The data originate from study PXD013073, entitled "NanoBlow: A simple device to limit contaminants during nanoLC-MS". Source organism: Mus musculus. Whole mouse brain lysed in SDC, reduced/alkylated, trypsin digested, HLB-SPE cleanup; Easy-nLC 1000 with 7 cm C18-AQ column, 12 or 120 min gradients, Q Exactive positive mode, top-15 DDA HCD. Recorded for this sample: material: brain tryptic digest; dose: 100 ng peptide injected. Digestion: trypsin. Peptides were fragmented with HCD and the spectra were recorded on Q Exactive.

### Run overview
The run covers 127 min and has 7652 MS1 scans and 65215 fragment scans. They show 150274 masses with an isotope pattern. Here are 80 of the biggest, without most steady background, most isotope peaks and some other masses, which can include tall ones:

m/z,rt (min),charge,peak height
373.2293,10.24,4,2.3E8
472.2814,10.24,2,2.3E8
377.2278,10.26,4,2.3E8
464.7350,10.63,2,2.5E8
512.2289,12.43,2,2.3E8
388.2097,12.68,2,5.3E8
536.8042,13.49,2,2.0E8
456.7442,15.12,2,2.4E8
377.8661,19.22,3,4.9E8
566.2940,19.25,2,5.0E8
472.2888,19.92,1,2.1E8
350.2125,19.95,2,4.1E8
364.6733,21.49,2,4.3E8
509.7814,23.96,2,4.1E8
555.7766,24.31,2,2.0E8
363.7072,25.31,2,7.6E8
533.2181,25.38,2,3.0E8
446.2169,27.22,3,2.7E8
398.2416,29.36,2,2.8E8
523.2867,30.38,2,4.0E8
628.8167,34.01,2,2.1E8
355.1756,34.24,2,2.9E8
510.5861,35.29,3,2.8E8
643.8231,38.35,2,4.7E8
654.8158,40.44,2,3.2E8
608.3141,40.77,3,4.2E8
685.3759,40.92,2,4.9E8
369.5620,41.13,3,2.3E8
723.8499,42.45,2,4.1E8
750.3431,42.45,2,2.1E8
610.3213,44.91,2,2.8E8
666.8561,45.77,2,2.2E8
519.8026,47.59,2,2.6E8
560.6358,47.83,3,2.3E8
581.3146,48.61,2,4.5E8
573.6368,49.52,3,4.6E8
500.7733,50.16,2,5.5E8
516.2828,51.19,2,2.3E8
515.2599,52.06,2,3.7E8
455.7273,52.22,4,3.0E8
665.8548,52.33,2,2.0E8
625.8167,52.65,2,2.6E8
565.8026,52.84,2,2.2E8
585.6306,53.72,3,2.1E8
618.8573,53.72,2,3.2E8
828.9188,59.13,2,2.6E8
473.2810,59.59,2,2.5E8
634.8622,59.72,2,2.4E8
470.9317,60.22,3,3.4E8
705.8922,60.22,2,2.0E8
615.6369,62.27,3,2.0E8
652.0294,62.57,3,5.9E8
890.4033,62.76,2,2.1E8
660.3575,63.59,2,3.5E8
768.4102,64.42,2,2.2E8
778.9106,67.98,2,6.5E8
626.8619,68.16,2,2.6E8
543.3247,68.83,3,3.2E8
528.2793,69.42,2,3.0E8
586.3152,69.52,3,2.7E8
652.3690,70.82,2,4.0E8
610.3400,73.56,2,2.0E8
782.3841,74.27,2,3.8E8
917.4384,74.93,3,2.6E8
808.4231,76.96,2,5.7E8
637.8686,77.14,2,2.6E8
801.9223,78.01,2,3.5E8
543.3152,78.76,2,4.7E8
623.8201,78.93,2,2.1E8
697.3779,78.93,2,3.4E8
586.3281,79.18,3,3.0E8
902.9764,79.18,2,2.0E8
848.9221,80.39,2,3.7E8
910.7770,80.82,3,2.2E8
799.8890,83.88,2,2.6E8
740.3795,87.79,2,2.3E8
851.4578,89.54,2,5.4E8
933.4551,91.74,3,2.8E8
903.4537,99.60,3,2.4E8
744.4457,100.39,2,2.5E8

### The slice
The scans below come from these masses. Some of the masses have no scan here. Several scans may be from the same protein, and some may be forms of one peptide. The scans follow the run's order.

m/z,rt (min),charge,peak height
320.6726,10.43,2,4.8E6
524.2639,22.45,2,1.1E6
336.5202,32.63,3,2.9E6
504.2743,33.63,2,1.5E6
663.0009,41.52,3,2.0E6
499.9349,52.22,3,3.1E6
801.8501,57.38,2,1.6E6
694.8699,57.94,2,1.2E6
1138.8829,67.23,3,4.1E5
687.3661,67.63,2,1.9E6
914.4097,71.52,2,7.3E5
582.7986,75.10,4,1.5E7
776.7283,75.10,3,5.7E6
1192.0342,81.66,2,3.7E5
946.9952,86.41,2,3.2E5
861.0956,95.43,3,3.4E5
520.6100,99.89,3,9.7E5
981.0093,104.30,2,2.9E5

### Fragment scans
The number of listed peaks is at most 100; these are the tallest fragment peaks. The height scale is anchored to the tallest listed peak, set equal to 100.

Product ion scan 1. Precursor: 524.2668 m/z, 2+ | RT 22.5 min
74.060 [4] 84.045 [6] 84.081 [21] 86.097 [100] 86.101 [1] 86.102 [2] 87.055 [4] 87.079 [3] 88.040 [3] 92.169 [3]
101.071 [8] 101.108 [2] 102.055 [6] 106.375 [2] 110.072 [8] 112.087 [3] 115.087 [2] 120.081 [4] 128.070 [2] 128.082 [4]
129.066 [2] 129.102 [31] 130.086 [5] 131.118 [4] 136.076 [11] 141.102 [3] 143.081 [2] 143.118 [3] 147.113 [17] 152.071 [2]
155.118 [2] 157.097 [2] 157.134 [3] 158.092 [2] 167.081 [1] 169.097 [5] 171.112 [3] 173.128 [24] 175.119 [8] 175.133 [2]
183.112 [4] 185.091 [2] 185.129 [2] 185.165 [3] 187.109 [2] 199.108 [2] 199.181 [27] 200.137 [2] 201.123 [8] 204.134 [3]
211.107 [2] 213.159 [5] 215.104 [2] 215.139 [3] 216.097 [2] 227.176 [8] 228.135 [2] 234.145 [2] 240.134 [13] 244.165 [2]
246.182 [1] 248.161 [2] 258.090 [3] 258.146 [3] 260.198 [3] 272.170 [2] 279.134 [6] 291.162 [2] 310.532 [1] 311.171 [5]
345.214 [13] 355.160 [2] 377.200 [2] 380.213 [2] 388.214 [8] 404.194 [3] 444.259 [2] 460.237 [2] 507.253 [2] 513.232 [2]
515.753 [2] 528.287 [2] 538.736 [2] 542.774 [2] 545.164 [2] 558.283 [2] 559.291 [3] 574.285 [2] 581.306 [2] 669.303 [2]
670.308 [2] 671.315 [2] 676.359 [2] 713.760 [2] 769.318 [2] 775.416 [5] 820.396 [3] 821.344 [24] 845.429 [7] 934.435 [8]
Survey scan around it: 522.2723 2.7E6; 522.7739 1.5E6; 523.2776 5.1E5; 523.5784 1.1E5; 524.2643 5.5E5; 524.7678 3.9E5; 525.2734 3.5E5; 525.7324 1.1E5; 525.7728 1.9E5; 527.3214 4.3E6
Fragment annotation:
ion	m/z
y1	147.113
y2	248.161
y3	345.214
y4	460.237
y5	574.285
y7	821.344
y8	934.435
b2	227.176
y1-18	129.102
y1-17	130.086
y5-17^2	279.134
a2	199.181
precursor-17^2	515.753
immonium T	74.060
immonium K-17	84.081
immonium L/I	86.097
immonium N	87.055
immonium D	88.040
immonium K	101.108
Peptide candidates:
1. ILSC(cam)NDPTK	0.99
Source protein: TBC1 domain family member 24 (Tbc1d24, Q3UUG6)

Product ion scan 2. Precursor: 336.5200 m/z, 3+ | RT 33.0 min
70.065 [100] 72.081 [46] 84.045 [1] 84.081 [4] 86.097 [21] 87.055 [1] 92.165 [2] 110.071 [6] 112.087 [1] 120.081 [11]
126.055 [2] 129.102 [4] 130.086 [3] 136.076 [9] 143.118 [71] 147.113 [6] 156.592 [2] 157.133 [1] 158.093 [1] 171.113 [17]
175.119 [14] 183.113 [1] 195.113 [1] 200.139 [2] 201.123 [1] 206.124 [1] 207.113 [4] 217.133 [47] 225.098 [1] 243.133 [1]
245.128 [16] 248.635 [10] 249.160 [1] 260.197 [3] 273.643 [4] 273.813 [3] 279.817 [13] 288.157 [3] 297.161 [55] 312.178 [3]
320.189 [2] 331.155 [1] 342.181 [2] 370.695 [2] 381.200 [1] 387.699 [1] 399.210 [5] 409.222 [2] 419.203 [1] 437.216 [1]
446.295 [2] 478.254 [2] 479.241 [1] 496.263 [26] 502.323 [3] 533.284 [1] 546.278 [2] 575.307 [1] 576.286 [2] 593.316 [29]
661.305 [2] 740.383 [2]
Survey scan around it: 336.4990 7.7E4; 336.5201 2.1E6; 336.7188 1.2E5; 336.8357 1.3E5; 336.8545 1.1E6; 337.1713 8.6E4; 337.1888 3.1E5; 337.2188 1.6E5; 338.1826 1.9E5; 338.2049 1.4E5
Fragment annotation:
ion	m/z
y1	175.119
y2	312.178
y2^2	156.592
y3	399.210
y4	496.263
y4^2	248.635
y5	593.316
y5^2	297.161
y6	740.383
y6^2	370.695
y7^3	279.817
b2	171.113
y1-17	158.093
y3-18	381.200
y4-18	478.254
y4-17	479.241
y5-18	575.307
y5-17	576.286
y5-18^2	288.157
a2	143.118
PP internal	195.113
PF-28 internal	217.133
SH internal	225.098
PF internal	245.128
PFP internal	342.181
PPSH internal	419.203
immonium P	70.065
immonium V	72.081
immonium H	110.071
immonium R-17	112.087
immonium F	120.081
Peptide candidates:
1. AVPFPPSHR	0.99
Source protein: Protein phosphatase 3 catalytic subunit alpha (Ppp3ca, P63328)

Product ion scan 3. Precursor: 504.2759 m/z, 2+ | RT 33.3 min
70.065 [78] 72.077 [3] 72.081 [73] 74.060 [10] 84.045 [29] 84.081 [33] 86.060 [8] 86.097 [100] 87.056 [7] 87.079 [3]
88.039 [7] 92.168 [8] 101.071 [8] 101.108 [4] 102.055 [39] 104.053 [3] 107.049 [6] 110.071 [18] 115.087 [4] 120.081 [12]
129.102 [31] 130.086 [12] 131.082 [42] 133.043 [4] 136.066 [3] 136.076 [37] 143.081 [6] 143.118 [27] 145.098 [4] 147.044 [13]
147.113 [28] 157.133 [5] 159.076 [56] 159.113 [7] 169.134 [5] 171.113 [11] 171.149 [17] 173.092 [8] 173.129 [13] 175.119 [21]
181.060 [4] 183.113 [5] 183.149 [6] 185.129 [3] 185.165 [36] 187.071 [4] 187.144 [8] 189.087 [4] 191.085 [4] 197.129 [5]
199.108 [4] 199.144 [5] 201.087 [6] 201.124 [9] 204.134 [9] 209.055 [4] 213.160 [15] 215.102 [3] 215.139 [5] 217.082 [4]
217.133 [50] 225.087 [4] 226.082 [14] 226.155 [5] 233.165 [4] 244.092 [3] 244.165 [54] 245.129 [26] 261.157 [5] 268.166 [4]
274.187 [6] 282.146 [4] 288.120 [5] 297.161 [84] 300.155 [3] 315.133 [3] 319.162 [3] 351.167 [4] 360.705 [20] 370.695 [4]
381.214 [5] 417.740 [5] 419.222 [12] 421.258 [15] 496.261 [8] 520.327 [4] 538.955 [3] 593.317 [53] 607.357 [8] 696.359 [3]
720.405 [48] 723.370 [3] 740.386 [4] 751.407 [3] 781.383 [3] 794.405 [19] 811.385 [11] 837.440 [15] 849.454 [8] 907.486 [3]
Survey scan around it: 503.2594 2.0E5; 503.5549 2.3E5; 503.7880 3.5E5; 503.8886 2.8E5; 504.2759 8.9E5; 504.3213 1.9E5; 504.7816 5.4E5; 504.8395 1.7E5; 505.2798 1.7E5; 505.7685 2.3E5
The same neutral mass as scan 2, at another charge and at about the same time. Shared peaks include scan 2's b2, y1, y4, y5, y5^2, y6 and y6^2.
Fragment annotation:
ion	m/z
y1	175.119
y4	496.261
y5	593.317
y5^2	297.161
y6	740.386
y6^2	370.695
y7	837.440
y7^2	419.222
b2	171.113
b3	268.166
a2	143.118
PPS internal	282.146
immonium P	70.065
immonium V	72.081
immonium H	110.071
immonium F	120.081
Peptide candidates:
1. AVPFPPSHR	0.99
Source protein: Protein phosphatase 3 catalytic subunit alpha (Ppp3ca, P63328)

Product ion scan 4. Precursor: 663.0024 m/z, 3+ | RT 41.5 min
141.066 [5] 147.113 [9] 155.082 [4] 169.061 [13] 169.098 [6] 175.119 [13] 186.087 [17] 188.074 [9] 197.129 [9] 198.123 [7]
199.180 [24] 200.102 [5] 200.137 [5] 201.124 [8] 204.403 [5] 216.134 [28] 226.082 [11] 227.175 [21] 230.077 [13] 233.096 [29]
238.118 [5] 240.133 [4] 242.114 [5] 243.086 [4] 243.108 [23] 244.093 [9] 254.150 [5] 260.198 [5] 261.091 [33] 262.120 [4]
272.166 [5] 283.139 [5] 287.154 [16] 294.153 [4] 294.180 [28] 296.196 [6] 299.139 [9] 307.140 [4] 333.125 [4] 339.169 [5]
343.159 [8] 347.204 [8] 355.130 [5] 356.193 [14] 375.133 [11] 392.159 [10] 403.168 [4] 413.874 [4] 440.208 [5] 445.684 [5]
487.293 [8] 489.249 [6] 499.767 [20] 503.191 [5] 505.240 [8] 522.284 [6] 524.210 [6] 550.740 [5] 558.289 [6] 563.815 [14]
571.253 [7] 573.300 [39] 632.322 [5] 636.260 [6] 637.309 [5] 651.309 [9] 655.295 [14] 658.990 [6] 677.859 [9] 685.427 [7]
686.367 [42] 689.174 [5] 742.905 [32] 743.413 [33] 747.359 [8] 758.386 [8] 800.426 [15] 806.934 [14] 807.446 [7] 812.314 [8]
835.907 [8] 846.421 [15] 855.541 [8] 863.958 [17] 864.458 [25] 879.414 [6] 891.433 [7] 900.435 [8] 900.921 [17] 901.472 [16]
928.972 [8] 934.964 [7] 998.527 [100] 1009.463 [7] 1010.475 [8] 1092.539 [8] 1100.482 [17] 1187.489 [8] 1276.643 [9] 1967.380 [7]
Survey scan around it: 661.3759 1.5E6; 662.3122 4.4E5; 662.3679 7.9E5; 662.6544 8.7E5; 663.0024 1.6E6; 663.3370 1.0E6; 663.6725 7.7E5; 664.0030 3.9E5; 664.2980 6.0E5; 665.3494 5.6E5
Fragment annotation:
ion	m/z
y1	175.119
y3	347.204
y5	573.300
y5^2	287.154
y8	800.426
y9	901.472
y10	998.527
y10^2	499.767
y11^2	563.815
y14^2	686.367
y15^2	742.905
y16^2	806.934
y17^2	863.958
b2	261.091
b3	375.133
b4	503.191
b13^2	651.309
y14-17^2	677.859
a2	233.096
SK-18 internal	198.123
LS internal	201.124
SK internal	216.134
EN-18 internal	226.082
NQ internal	243.108
EN internal	244.093
NQL internal	356.193
y15^2 iso1	743.413
y17^2 iso1	864.458
Peptide candidates:
1. MENQLSASKPTGGLPETAR	0.99
Source protein: Microtubule-actin cross-linking factor 1, isoforms 1/2/3/4 (Macf1, Q9QXZ0)

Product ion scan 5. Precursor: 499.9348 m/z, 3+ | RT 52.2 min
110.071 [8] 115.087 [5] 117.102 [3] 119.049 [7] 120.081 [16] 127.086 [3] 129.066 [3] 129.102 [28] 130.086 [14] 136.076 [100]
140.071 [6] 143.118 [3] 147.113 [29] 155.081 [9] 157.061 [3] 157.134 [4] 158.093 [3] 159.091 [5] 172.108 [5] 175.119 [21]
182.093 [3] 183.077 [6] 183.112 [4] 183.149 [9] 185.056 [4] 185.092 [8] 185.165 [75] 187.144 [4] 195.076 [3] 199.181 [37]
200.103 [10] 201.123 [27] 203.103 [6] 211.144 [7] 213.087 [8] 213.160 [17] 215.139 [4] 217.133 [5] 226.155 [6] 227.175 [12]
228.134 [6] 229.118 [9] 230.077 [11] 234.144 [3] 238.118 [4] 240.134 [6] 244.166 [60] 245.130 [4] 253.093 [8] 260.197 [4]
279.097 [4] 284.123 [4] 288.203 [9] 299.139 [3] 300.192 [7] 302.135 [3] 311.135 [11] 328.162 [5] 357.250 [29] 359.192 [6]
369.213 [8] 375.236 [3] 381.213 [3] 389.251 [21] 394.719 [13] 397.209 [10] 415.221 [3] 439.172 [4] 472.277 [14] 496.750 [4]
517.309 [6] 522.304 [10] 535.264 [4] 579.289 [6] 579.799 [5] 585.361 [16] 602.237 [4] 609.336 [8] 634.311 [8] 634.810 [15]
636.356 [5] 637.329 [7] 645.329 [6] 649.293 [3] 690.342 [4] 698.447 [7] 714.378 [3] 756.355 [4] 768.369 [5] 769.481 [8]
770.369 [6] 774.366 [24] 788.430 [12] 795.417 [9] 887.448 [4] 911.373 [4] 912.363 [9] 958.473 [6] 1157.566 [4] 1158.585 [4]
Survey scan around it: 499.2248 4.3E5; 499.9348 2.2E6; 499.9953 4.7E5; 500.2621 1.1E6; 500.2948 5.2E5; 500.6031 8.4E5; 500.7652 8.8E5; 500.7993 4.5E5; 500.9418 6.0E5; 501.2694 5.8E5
Fragment annotation:
ion	m/z
y1	147.113
y2	260.197
y3	357.250
y4	472.277
y5	609.336
y6	795.417
y7	958.473
y9	1157.566
y9^2	579.289
b2	213.160
y1-18	129.102
y1-17	130.086
y8-17^2	535.264
y10-18^2	634.311
y10-17^2	634.810
b5-18	522.304
a2	185.165
QAQ internal	328.162
WHD internal	439.172
YWHD internal	602.237
immonium H	110.071
immonium Y	136.076
immonium W	159.091
Peptide candidates:
1. LVQAQYWHDPIK	0.99
Source protein: Palmitoyl-protein thioesterase 1 (Ppt1, O88531)

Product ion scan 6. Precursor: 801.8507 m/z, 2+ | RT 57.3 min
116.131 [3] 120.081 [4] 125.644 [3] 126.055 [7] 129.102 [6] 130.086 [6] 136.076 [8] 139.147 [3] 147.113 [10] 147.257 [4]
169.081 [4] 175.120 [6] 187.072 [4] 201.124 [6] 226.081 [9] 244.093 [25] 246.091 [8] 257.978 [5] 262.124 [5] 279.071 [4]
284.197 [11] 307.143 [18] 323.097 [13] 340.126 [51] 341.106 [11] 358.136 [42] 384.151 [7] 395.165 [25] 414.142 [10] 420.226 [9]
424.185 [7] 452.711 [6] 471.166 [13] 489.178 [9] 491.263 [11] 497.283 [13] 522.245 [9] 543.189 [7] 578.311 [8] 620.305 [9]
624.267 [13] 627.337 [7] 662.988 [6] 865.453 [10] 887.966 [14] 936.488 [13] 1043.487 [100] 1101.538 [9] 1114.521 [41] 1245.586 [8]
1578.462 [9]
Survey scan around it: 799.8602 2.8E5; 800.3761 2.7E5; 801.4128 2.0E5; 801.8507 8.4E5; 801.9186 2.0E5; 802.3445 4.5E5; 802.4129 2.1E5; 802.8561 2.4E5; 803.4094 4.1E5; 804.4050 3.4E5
Fragment annotation:
ion	m/z
y1	147.113
y2	307.143
y3	420.226
y4	491.263
y5	620.305
y8	1043.487
y8^2	522.245
y9	1114.521
b2	244.093
b3	358.136
b4	489.178
y1-18	129.102
y1-17	130.086
b2-18	226.081
b3-18	340.126
b3-17	341.106
b4-18	471.166
b5-17	543.189
NM internal	246.091
PYY internal	424.185
PYYEA internal	624.267
immonium Y	136.076
Peptide candidates:
1. ENNMAPYYEALC(cam)K	0.99
Source protein: 26S proteasome non-ATPase regulatory subunit 6 (Psmd6, Q99JI4)

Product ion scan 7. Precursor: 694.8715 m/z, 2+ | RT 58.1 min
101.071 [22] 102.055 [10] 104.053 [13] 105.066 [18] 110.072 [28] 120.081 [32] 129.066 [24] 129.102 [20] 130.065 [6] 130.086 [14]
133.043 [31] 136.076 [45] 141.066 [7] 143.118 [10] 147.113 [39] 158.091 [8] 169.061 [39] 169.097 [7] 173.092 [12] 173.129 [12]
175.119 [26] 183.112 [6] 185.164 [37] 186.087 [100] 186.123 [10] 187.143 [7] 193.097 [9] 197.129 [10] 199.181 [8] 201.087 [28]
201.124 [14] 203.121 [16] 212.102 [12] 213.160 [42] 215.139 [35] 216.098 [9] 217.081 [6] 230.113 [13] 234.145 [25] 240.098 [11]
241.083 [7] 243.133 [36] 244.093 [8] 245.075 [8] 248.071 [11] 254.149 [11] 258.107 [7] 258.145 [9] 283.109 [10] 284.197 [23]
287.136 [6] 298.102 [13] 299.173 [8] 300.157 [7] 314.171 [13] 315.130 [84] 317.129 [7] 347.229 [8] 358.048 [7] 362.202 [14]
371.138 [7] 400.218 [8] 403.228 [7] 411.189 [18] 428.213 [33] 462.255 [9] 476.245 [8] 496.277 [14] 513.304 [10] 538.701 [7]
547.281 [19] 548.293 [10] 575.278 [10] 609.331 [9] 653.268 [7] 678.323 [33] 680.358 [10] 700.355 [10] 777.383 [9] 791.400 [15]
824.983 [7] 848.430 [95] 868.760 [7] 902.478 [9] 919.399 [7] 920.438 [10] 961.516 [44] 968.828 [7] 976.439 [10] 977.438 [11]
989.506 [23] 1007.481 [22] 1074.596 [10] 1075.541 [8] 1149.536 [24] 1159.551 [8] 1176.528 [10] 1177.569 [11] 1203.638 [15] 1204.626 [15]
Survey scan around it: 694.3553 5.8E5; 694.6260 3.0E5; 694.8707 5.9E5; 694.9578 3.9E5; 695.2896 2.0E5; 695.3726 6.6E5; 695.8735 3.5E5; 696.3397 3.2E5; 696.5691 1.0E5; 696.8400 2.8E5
Fragment annotation:
ion	m/z
y1	147.113
y3	362.202
y4	476.245
y5	547.281
y6	678.323
y7	791.400
y8	848.430
y9	961.516
y10	1074.596
y11	1203.638
b2	186.087
b3	315.130
b4	428.213
y1-18	129.102
y1-17	130.086
y2-17	258.145
b2-17	169.061
b3-17	298.102
b4-17	411.189
a2	158.091
a3	287.136
a4	400.218
LIG internal	284.197
MAN internal	317.129
immonium Q	101.071
immonium E	102.055
immonium M	104.053
Peptide candidates:
1. GQELIGLMANSQK	0.99
Source protein: Synaptosomal-associated protein 47 (Snap47, Q8R570)

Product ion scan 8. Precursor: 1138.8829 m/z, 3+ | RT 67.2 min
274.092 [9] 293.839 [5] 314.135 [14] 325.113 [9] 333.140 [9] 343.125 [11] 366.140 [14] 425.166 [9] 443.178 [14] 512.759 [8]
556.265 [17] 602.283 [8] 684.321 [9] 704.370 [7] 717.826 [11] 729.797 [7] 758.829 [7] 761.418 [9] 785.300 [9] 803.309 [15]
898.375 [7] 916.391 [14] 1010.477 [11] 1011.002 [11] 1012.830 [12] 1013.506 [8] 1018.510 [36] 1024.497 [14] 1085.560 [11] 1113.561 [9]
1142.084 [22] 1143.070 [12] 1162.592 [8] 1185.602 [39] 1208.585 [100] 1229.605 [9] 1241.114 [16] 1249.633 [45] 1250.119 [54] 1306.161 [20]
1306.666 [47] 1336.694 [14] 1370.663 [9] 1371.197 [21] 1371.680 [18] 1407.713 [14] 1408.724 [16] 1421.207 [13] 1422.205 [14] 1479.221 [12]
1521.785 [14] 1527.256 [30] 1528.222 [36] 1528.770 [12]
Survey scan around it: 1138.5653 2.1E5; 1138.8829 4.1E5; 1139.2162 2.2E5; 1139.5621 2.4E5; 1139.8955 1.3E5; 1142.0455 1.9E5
Fragment annotation:
ion	m/z
y6	602.283
y10	1024.497
y10^2	512.759
y11^2	556.265
y12	1208.585
y13	1336.694
y14	1407.713
y14^2	704.370
y22^2	1113.561
y23^2	1142.084
y24^2	1185.602
y25^2	1249.633
y26^2	1306.161
y28^2	1421.207
b8	803.309
b9	916.391
b31^2	1527.256
y7-17	684.321
y25-17^2	1241.114
b4-18	343.125
b8-18	785.300
b9-18	898.375
b23-18^2	1143.070
SEP internal	314.135
EPDT internal	443.178
y26^2 iso1	1306.666
y14 iso1	1408.724
Peptide candidates:
1. GSSEPDTEIQSGGGTEVYVLAKPSPPEVSGPADR selected as M+1	0.85
2. GSSEPDTEIQ(deam)SGGGTEVYVLAKPSPPEVSGPADR	0.05
The extra dalton could be deamidation or an isotope peak.
Source protein: Tyrosine-protein phosphatase non-receptor type substrate 1 (Sirpa, P97797)

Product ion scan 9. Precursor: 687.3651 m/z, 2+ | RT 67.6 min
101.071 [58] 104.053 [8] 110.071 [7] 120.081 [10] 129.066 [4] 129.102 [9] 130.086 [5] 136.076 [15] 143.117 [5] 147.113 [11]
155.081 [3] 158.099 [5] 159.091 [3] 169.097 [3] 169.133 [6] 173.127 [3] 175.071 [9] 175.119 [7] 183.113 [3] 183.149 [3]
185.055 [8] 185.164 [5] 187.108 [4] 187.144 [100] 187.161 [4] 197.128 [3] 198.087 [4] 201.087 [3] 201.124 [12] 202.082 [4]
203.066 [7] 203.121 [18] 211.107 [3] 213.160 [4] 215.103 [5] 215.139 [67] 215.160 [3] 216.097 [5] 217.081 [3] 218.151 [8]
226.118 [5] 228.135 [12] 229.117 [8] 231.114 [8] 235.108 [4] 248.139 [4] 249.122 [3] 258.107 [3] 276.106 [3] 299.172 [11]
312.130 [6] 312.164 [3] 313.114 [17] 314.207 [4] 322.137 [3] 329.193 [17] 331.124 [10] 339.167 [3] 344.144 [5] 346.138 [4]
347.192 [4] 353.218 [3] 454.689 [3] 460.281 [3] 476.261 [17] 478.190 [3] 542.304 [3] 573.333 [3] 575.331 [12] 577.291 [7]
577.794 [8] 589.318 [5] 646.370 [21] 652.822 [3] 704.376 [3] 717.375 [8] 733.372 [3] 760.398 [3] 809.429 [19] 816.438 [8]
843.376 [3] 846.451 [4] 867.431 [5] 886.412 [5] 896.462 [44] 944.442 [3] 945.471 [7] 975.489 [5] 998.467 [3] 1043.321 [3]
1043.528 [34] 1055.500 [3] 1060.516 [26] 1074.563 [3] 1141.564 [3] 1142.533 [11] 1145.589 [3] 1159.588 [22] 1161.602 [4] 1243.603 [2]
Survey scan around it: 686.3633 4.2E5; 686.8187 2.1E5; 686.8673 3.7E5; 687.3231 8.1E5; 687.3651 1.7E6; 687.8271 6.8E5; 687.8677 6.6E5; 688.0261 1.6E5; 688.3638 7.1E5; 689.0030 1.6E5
Fragment annotation:
ion	m/z
y1	147.113
y2	218.151
y3	347.192
y4	460.281
y5	589.318
y6	717.375
y7	816.438
y9	1060.516
y10	1159.588
b2	215.139
b3	314.207
y1-18	129.102
y1-17	130.086
y2-17	201.124
y10-18	1141.564
b2-18	197.128
a2	187.144
VDE internal	344.144
immonium Q	101.071
Peptide candidates:
1. TLVDEVQELEAK	0.99
Source protein: Phospholipid-transporting ATPase IA (Atp8a1, P70704)
Probable co-eluting peptide: DSQFSYAVFGPR, charge 2, m/z 687.32; its peaks: y1 175.119, b2 203.066, y3 329.193, b3 331.124, y4 476.261, b4 478.190, y5 575.331, y6 646.370, y7 809.429, y8 896.462, y9 1043.528

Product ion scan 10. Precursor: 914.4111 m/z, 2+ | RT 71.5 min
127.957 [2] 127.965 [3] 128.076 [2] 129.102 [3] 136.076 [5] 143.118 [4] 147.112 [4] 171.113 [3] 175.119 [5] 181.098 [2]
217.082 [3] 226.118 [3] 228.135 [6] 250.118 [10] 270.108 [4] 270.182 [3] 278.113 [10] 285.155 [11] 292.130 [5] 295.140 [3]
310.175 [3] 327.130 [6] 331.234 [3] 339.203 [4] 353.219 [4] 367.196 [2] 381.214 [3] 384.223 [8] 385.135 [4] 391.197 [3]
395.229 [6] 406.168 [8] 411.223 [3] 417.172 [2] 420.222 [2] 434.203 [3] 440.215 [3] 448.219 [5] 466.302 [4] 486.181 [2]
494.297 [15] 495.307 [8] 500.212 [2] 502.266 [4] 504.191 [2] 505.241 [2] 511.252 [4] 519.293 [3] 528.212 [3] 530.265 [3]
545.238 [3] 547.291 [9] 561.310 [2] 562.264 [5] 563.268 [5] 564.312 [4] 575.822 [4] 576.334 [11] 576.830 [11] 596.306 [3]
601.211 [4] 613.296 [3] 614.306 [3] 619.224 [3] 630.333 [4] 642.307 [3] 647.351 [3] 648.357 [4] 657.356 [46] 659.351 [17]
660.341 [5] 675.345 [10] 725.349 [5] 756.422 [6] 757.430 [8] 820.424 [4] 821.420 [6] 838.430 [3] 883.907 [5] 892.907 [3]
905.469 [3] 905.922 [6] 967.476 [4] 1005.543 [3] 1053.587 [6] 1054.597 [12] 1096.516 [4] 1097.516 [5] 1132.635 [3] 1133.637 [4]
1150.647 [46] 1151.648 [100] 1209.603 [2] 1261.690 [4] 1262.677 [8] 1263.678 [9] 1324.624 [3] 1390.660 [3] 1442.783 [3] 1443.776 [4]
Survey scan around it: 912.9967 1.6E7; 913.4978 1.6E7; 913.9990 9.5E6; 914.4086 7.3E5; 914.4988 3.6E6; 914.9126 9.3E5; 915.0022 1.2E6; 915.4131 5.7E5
Fragment annotation:
ion	m/z
y1	147.112
y2	310.175
y3	411.223
y5	596.306
y6	725.349
y7	838.430
y8	967.476
y9	1096.516
y10	1209.603
y11	1324.624
b5	504.191
b6	619.224
y1-18	129.102
y7-18	820.424
y7-17	821.420
b3-18	270.108
b4-18	385.135
b5-18	486.181
b6-18	601.211
immonium Y	136.076
y9 iso1	1097.516
Peptide candidates:
1. (ac)-GSTDTDIEELENATYK	0.90
Source protein: Dual specificity calcium/calmodulin-dependent 3',5'-cyclic nucleotide phosphodiesterase 1A (Pde1a, Q61481)

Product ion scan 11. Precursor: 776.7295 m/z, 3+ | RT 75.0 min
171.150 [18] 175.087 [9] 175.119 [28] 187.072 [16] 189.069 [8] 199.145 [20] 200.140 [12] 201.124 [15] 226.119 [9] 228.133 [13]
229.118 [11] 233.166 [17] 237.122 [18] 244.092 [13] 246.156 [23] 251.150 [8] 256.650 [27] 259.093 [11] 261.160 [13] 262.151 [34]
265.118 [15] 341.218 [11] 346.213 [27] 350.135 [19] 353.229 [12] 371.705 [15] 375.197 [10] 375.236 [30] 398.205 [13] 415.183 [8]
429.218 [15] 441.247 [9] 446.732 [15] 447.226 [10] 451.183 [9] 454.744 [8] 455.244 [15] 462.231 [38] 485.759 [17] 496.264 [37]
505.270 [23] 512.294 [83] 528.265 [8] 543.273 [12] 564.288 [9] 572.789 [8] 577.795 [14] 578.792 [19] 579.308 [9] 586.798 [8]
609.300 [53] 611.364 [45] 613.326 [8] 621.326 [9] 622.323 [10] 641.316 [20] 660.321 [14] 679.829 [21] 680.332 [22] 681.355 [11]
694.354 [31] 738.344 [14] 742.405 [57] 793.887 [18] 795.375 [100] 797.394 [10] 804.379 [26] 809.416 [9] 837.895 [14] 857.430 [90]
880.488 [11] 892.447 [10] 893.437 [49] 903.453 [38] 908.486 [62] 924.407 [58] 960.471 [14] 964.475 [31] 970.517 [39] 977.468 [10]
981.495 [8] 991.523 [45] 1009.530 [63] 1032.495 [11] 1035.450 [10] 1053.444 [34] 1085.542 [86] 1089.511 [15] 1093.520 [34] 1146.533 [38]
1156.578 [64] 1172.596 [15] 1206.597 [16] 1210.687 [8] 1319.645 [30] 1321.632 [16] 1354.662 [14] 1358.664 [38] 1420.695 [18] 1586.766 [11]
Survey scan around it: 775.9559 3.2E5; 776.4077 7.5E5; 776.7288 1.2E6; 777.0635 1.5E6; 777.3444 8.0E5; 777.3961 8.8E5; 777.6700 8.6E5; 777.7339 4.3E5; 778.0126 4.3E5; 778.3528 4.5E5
Fragment annotation:
ion	m/z
y1	175.119
y2	262.151
y3	375.236
y4	512.294
y4^2	256.650
y5	611.364
y6	742.405
y6^2	371.705
y7	857.430
y7^2	429.218
y8	970.517
y8^2	485.759
y9	1085.542
y9^2	543.273
y10	1156.578
y10^2	578.792
y11	1319.645
y11^2	660.321
y12	1420.695
b3	353.229
b6	694.354
b7^2	398.205
b8	908.486
b8^2	454.744
b9	1009.530
b9^2	505.270
b10	1172.596
b10^2	586.798
b11^2	622.323
b12	1358.664
b12^2	679.829
b14	1586.766
b14^2	793.887
b17^2	977.468
b9-18	991.523
b9-18^2	496.264
b10-18^2	577.795
a8	880.488
AD internal	187.072
LS internal	201.124
DL internal	229.118
TY-28 internal	237.122
HL internal	251.150
TY internal	265.118
YAD internal	350.135
ADLD internal	415.183
TYAD internal	451.183
b12^2 iso1	680.332
Peptide candidates:
1. VPRPEDTLTYADLDMVHLSR	0.99
Source protein: Tyrosine-protein phosphatase non-receptor type substrate 1 (Sirpa, P97797)
Probable co-eluting peptide: AFVHWYVGEGMEEGEFSEAR, charge 3, m/z 777.34; its peaks: y2 246.156, y3 375.197, y4 462.231, y5 609.300, b5 641.316, y6 738.344, b6 804.379, b7 903.453, y8 924.407, b8 960.471, y9 1053.444, b9 1089.511, b10 1146.533

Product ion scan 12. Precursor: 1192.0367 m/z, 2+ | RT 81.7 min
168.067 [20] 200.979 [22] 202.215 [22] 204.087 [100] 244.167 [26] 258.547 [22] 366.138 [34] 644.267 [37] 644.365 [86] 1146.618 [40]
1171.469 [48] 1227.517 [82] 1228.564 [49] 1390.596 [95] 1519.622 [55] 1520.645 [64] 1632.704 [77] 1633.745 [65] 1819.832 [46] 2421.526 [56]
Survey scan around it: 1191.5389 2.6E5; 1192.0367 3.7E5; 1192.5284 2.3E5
Fragment annotation:
ion	m/z
y12	1227.517
y13	1390.596
y14	1519.622
y15	1632.704
Peptide candidates:
1. ESAEFSVLEYSEMGSSFNGSPK selected as M+1	0.60
Source protein: Reticulon-4 (Rtn4, Q99P72), if the peptide is right

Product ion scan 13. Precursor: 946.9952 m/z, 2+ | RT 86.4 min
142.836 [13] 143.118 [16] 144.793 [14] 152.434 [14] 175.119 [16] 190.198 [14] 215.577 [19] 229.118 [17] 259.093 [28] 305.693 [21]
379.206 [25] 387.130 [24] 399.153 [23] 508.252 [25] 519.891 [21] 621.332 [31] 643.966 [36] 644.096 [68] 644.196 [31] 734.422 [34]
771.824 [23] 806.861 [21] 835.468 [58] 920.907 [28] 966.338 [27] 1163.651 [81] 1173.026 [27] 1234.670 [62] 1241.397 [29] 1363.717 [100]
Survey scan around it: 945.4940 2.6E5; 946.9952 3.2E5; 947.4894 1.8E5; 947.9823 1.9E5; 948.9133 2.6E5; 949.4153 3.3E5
Fragment annotation:
ion	m/z
y1	175.119
y3	379.206
y4	508.252
y5	621.332
y6	734.422
y7	835.468
y10	1163.651
y11	1234.670
y12	1363.717
b2	259.093
b4-18	399.153
Peptide candidates:
1. EETGIEASQLTIIEGFR	0.99
Source protein: Bis(5'-nucleosyl)-tetraphosphatase [asymmetrical] (Nudt2, P56380)

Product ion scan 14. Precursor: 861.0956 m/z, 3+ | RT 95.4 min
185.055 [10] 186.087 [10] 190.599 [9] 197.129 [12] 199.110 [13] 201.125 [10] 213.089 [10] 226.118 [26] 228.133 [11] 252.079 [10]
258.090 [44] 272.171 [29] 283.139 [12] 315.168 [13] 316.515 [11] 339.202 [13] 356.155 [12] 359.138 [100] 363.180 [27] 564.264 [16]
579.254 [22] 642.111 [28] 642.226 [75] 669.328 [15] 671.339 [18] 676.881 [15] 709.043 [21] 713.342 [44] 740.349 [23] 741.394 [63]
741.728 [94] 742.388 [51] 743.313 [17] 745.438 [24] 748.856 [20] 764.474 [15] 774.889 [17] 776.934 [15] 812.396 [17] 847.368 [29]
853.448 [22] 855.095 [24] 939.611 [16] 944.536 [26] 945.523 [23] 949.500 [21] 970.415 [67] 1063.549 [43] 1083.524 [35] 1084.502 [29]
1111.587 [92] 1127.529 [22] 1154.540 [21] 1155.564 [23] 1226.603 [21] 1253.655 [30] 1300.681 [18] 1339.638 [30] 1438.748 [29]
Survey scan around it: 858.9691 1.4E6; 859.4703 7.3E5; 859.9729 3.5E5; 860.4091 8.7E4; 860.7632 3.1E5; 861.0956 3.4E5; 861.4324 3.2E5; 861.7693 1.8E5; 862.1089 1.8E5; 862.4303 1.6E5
Fragment annotation:
ion	m/z
y2	272.171
y7	745.438
y12	1253.655
y18^2	949.500
y20^2	1063.549
b2	258.090
b3	359.138
b22^2	1155.564
precursor-18^3	855.095
Peptide candidates:
1. C(cam)PTPPMMTLISVGGQHQ(deam)GVFGLPR	0.40
2. C(cam)PTPPMMTLISVGGQ(deam)HQGVFGLPR	0.35
Too few site-determining ions to place the modification firmly.
Source protein: Palmitoyl-protein thioesterase 1 (Ppt1, O88531), if the peptide is right

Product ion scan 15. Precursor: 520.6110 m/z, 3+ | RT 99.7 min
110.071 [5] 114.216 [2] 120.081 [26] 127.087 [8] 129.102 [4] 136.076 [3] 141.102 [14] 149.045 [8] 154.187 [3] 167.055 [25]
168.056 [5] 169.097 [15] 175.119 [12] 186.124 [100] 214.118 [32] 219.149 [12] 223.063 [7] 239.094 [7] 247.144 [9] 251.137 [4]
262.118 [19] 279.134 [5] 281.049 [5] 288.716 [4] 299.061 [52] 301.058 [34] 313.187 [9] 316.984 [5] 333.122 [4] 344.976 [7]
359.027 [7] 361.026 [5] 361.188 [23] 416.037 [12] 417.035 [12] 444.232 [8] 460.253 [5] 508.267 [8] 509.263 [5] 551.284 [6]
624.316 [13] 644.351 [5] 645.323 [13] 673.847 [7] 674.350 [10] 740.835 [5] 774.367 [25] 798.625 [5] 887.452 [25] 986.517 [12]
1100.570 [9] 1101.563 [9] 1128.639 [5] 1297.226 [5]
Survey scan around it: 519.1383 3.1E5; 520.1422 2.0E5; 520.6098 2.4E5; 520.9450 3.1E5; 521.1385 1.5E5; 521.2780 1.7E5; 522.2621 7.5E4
Fragment annotation:
ion	m/z
y1	175.119
y3	508.267
y4	645.323
y5	774.367
y6	887.452
y6^2	444.232
y7	986.517
y8	1100.570
y9^2	624.316
y10^2	673.847
b2	214.118
b3	313.187
b4	460.253
a2	186.124
VF-28 internal	219.149
VF internal	247.144
FN internal	262.118
VFN internal	361.188
immonium H	110.071
immonium F	120.081
y10^2 iso1	674.350
Peptide candidates:
1. NVVFNVIEHFWR	0.99
Source protein: Synaptosomal-associated protein 47 (Snap47, Q8R570)

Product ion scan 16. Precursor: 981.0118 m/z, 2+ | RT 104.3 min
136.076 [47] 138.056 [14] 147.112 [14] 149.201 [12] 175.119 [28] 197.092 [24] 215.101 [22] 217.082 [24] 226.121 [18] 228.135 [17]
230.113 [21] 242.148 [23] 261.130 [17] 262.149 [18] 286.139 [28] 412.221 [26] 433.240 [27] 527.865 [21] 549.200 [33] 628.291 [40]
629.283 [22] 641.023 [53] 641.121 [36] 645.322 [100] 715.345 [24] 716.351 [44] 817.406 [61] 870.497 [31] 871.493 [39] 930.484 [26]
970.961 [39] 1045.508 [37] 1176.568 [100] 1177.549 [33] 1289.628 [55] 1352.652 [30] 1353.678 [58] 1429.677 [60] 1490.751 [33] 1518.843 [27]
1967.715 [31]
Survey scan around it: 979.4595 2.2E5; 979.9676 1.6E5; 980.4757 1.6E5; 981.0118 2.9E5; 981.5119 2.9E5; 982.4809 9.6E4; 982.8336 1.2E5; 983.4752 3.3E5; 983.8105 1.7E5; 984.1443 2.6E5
Fragment annotation:
ion	m/z
y1	147.112
y4	433.240
y6	645.322
y7	716.351
y8	817.406
y9	930.484
y10	1045.508
y11	1176.568
y12	1289.628
b3	230.113
y6-17	628.291
Peptide candidates:
1. GTALESLIMDITAPDSQAK	0.90
Source protein: Microtubule-actin cross-linking factor 1, isoforms 1/2/3/4 (Macf1, Q9QXZ0)

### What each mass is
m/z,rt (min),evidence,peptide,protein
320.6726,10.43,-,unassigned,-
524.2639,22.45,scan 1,ILSC(cam)NDPTK,Tbc1d24
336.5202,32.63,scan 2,AVPFPPSHR,Ppp3ca
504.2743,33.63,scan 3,AVPFPPSHR,Ppp3ca
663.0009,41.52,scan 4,MENQLSASKPTGGLPETAR,Macf1
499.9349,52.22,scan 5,LVQAQYWHDPIK,Ppt1
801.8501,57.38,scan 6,ENNMAPYYEALC(cam)K,Psmd6
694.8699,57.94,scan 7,GQELIGLMANSQK,Snap47
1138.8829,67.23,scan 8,GSSEPDTEIQSGGGTEVYVLAKPSPPEVSGPADR selected as M+1,Sirpa
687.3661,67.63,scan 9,TLVDEVQELEAK,Atp8a1
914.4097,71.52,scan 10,(ac)-GSTDTDIEELENATYK,Pde1a
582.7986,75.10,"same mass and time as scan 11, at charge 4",VPRPEDTLTYADLDMVHLSR,Sirpa
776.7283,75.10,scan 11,VPRPEDTLTYADLDMVHLSR,Sirpa
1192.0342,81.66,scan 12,ESAEFSVLEYSEMGSSFNGSPK selected as M+1 (uncertain),"Rtn4, if the peptide is right"
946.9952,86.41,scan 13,EETGIEASQLTIIEGFR,Nudt2
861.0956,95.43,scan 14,C(cam)PTPPMMTLISVGGQHQ(deam)GVFGLPR (only a guess),"Ppt1, if the peptide is right"
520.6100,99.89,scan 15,NVVFNVIEHFWR,Snap47
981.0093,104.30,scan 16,GTALESLIMDITAPDSQAK,Macf1

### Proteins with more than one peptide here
- Scans 4 and 16: 2 peptides of Microtubule-actin cross-linking factor 1, isoforms 1/2/3/4 (Macf1, Q9QXZ0). These scans cover residues 4352-4370 and 6307-6325 of its 7354 residues.
- Scans 7 and 15: 2 peptides of Synaptosomal-associated protein 47 (Snap47, Q8R570). These scans cover residues 88-99 and 119-131 of its 413 residues.
- Scans 8 and 11: 2 peptides of Tyrosine-protein phosphatase non-receptor type substrate 1 (Sirpa, P97797). These scans cover residues 127-160 and 472-491 of its 513 residues.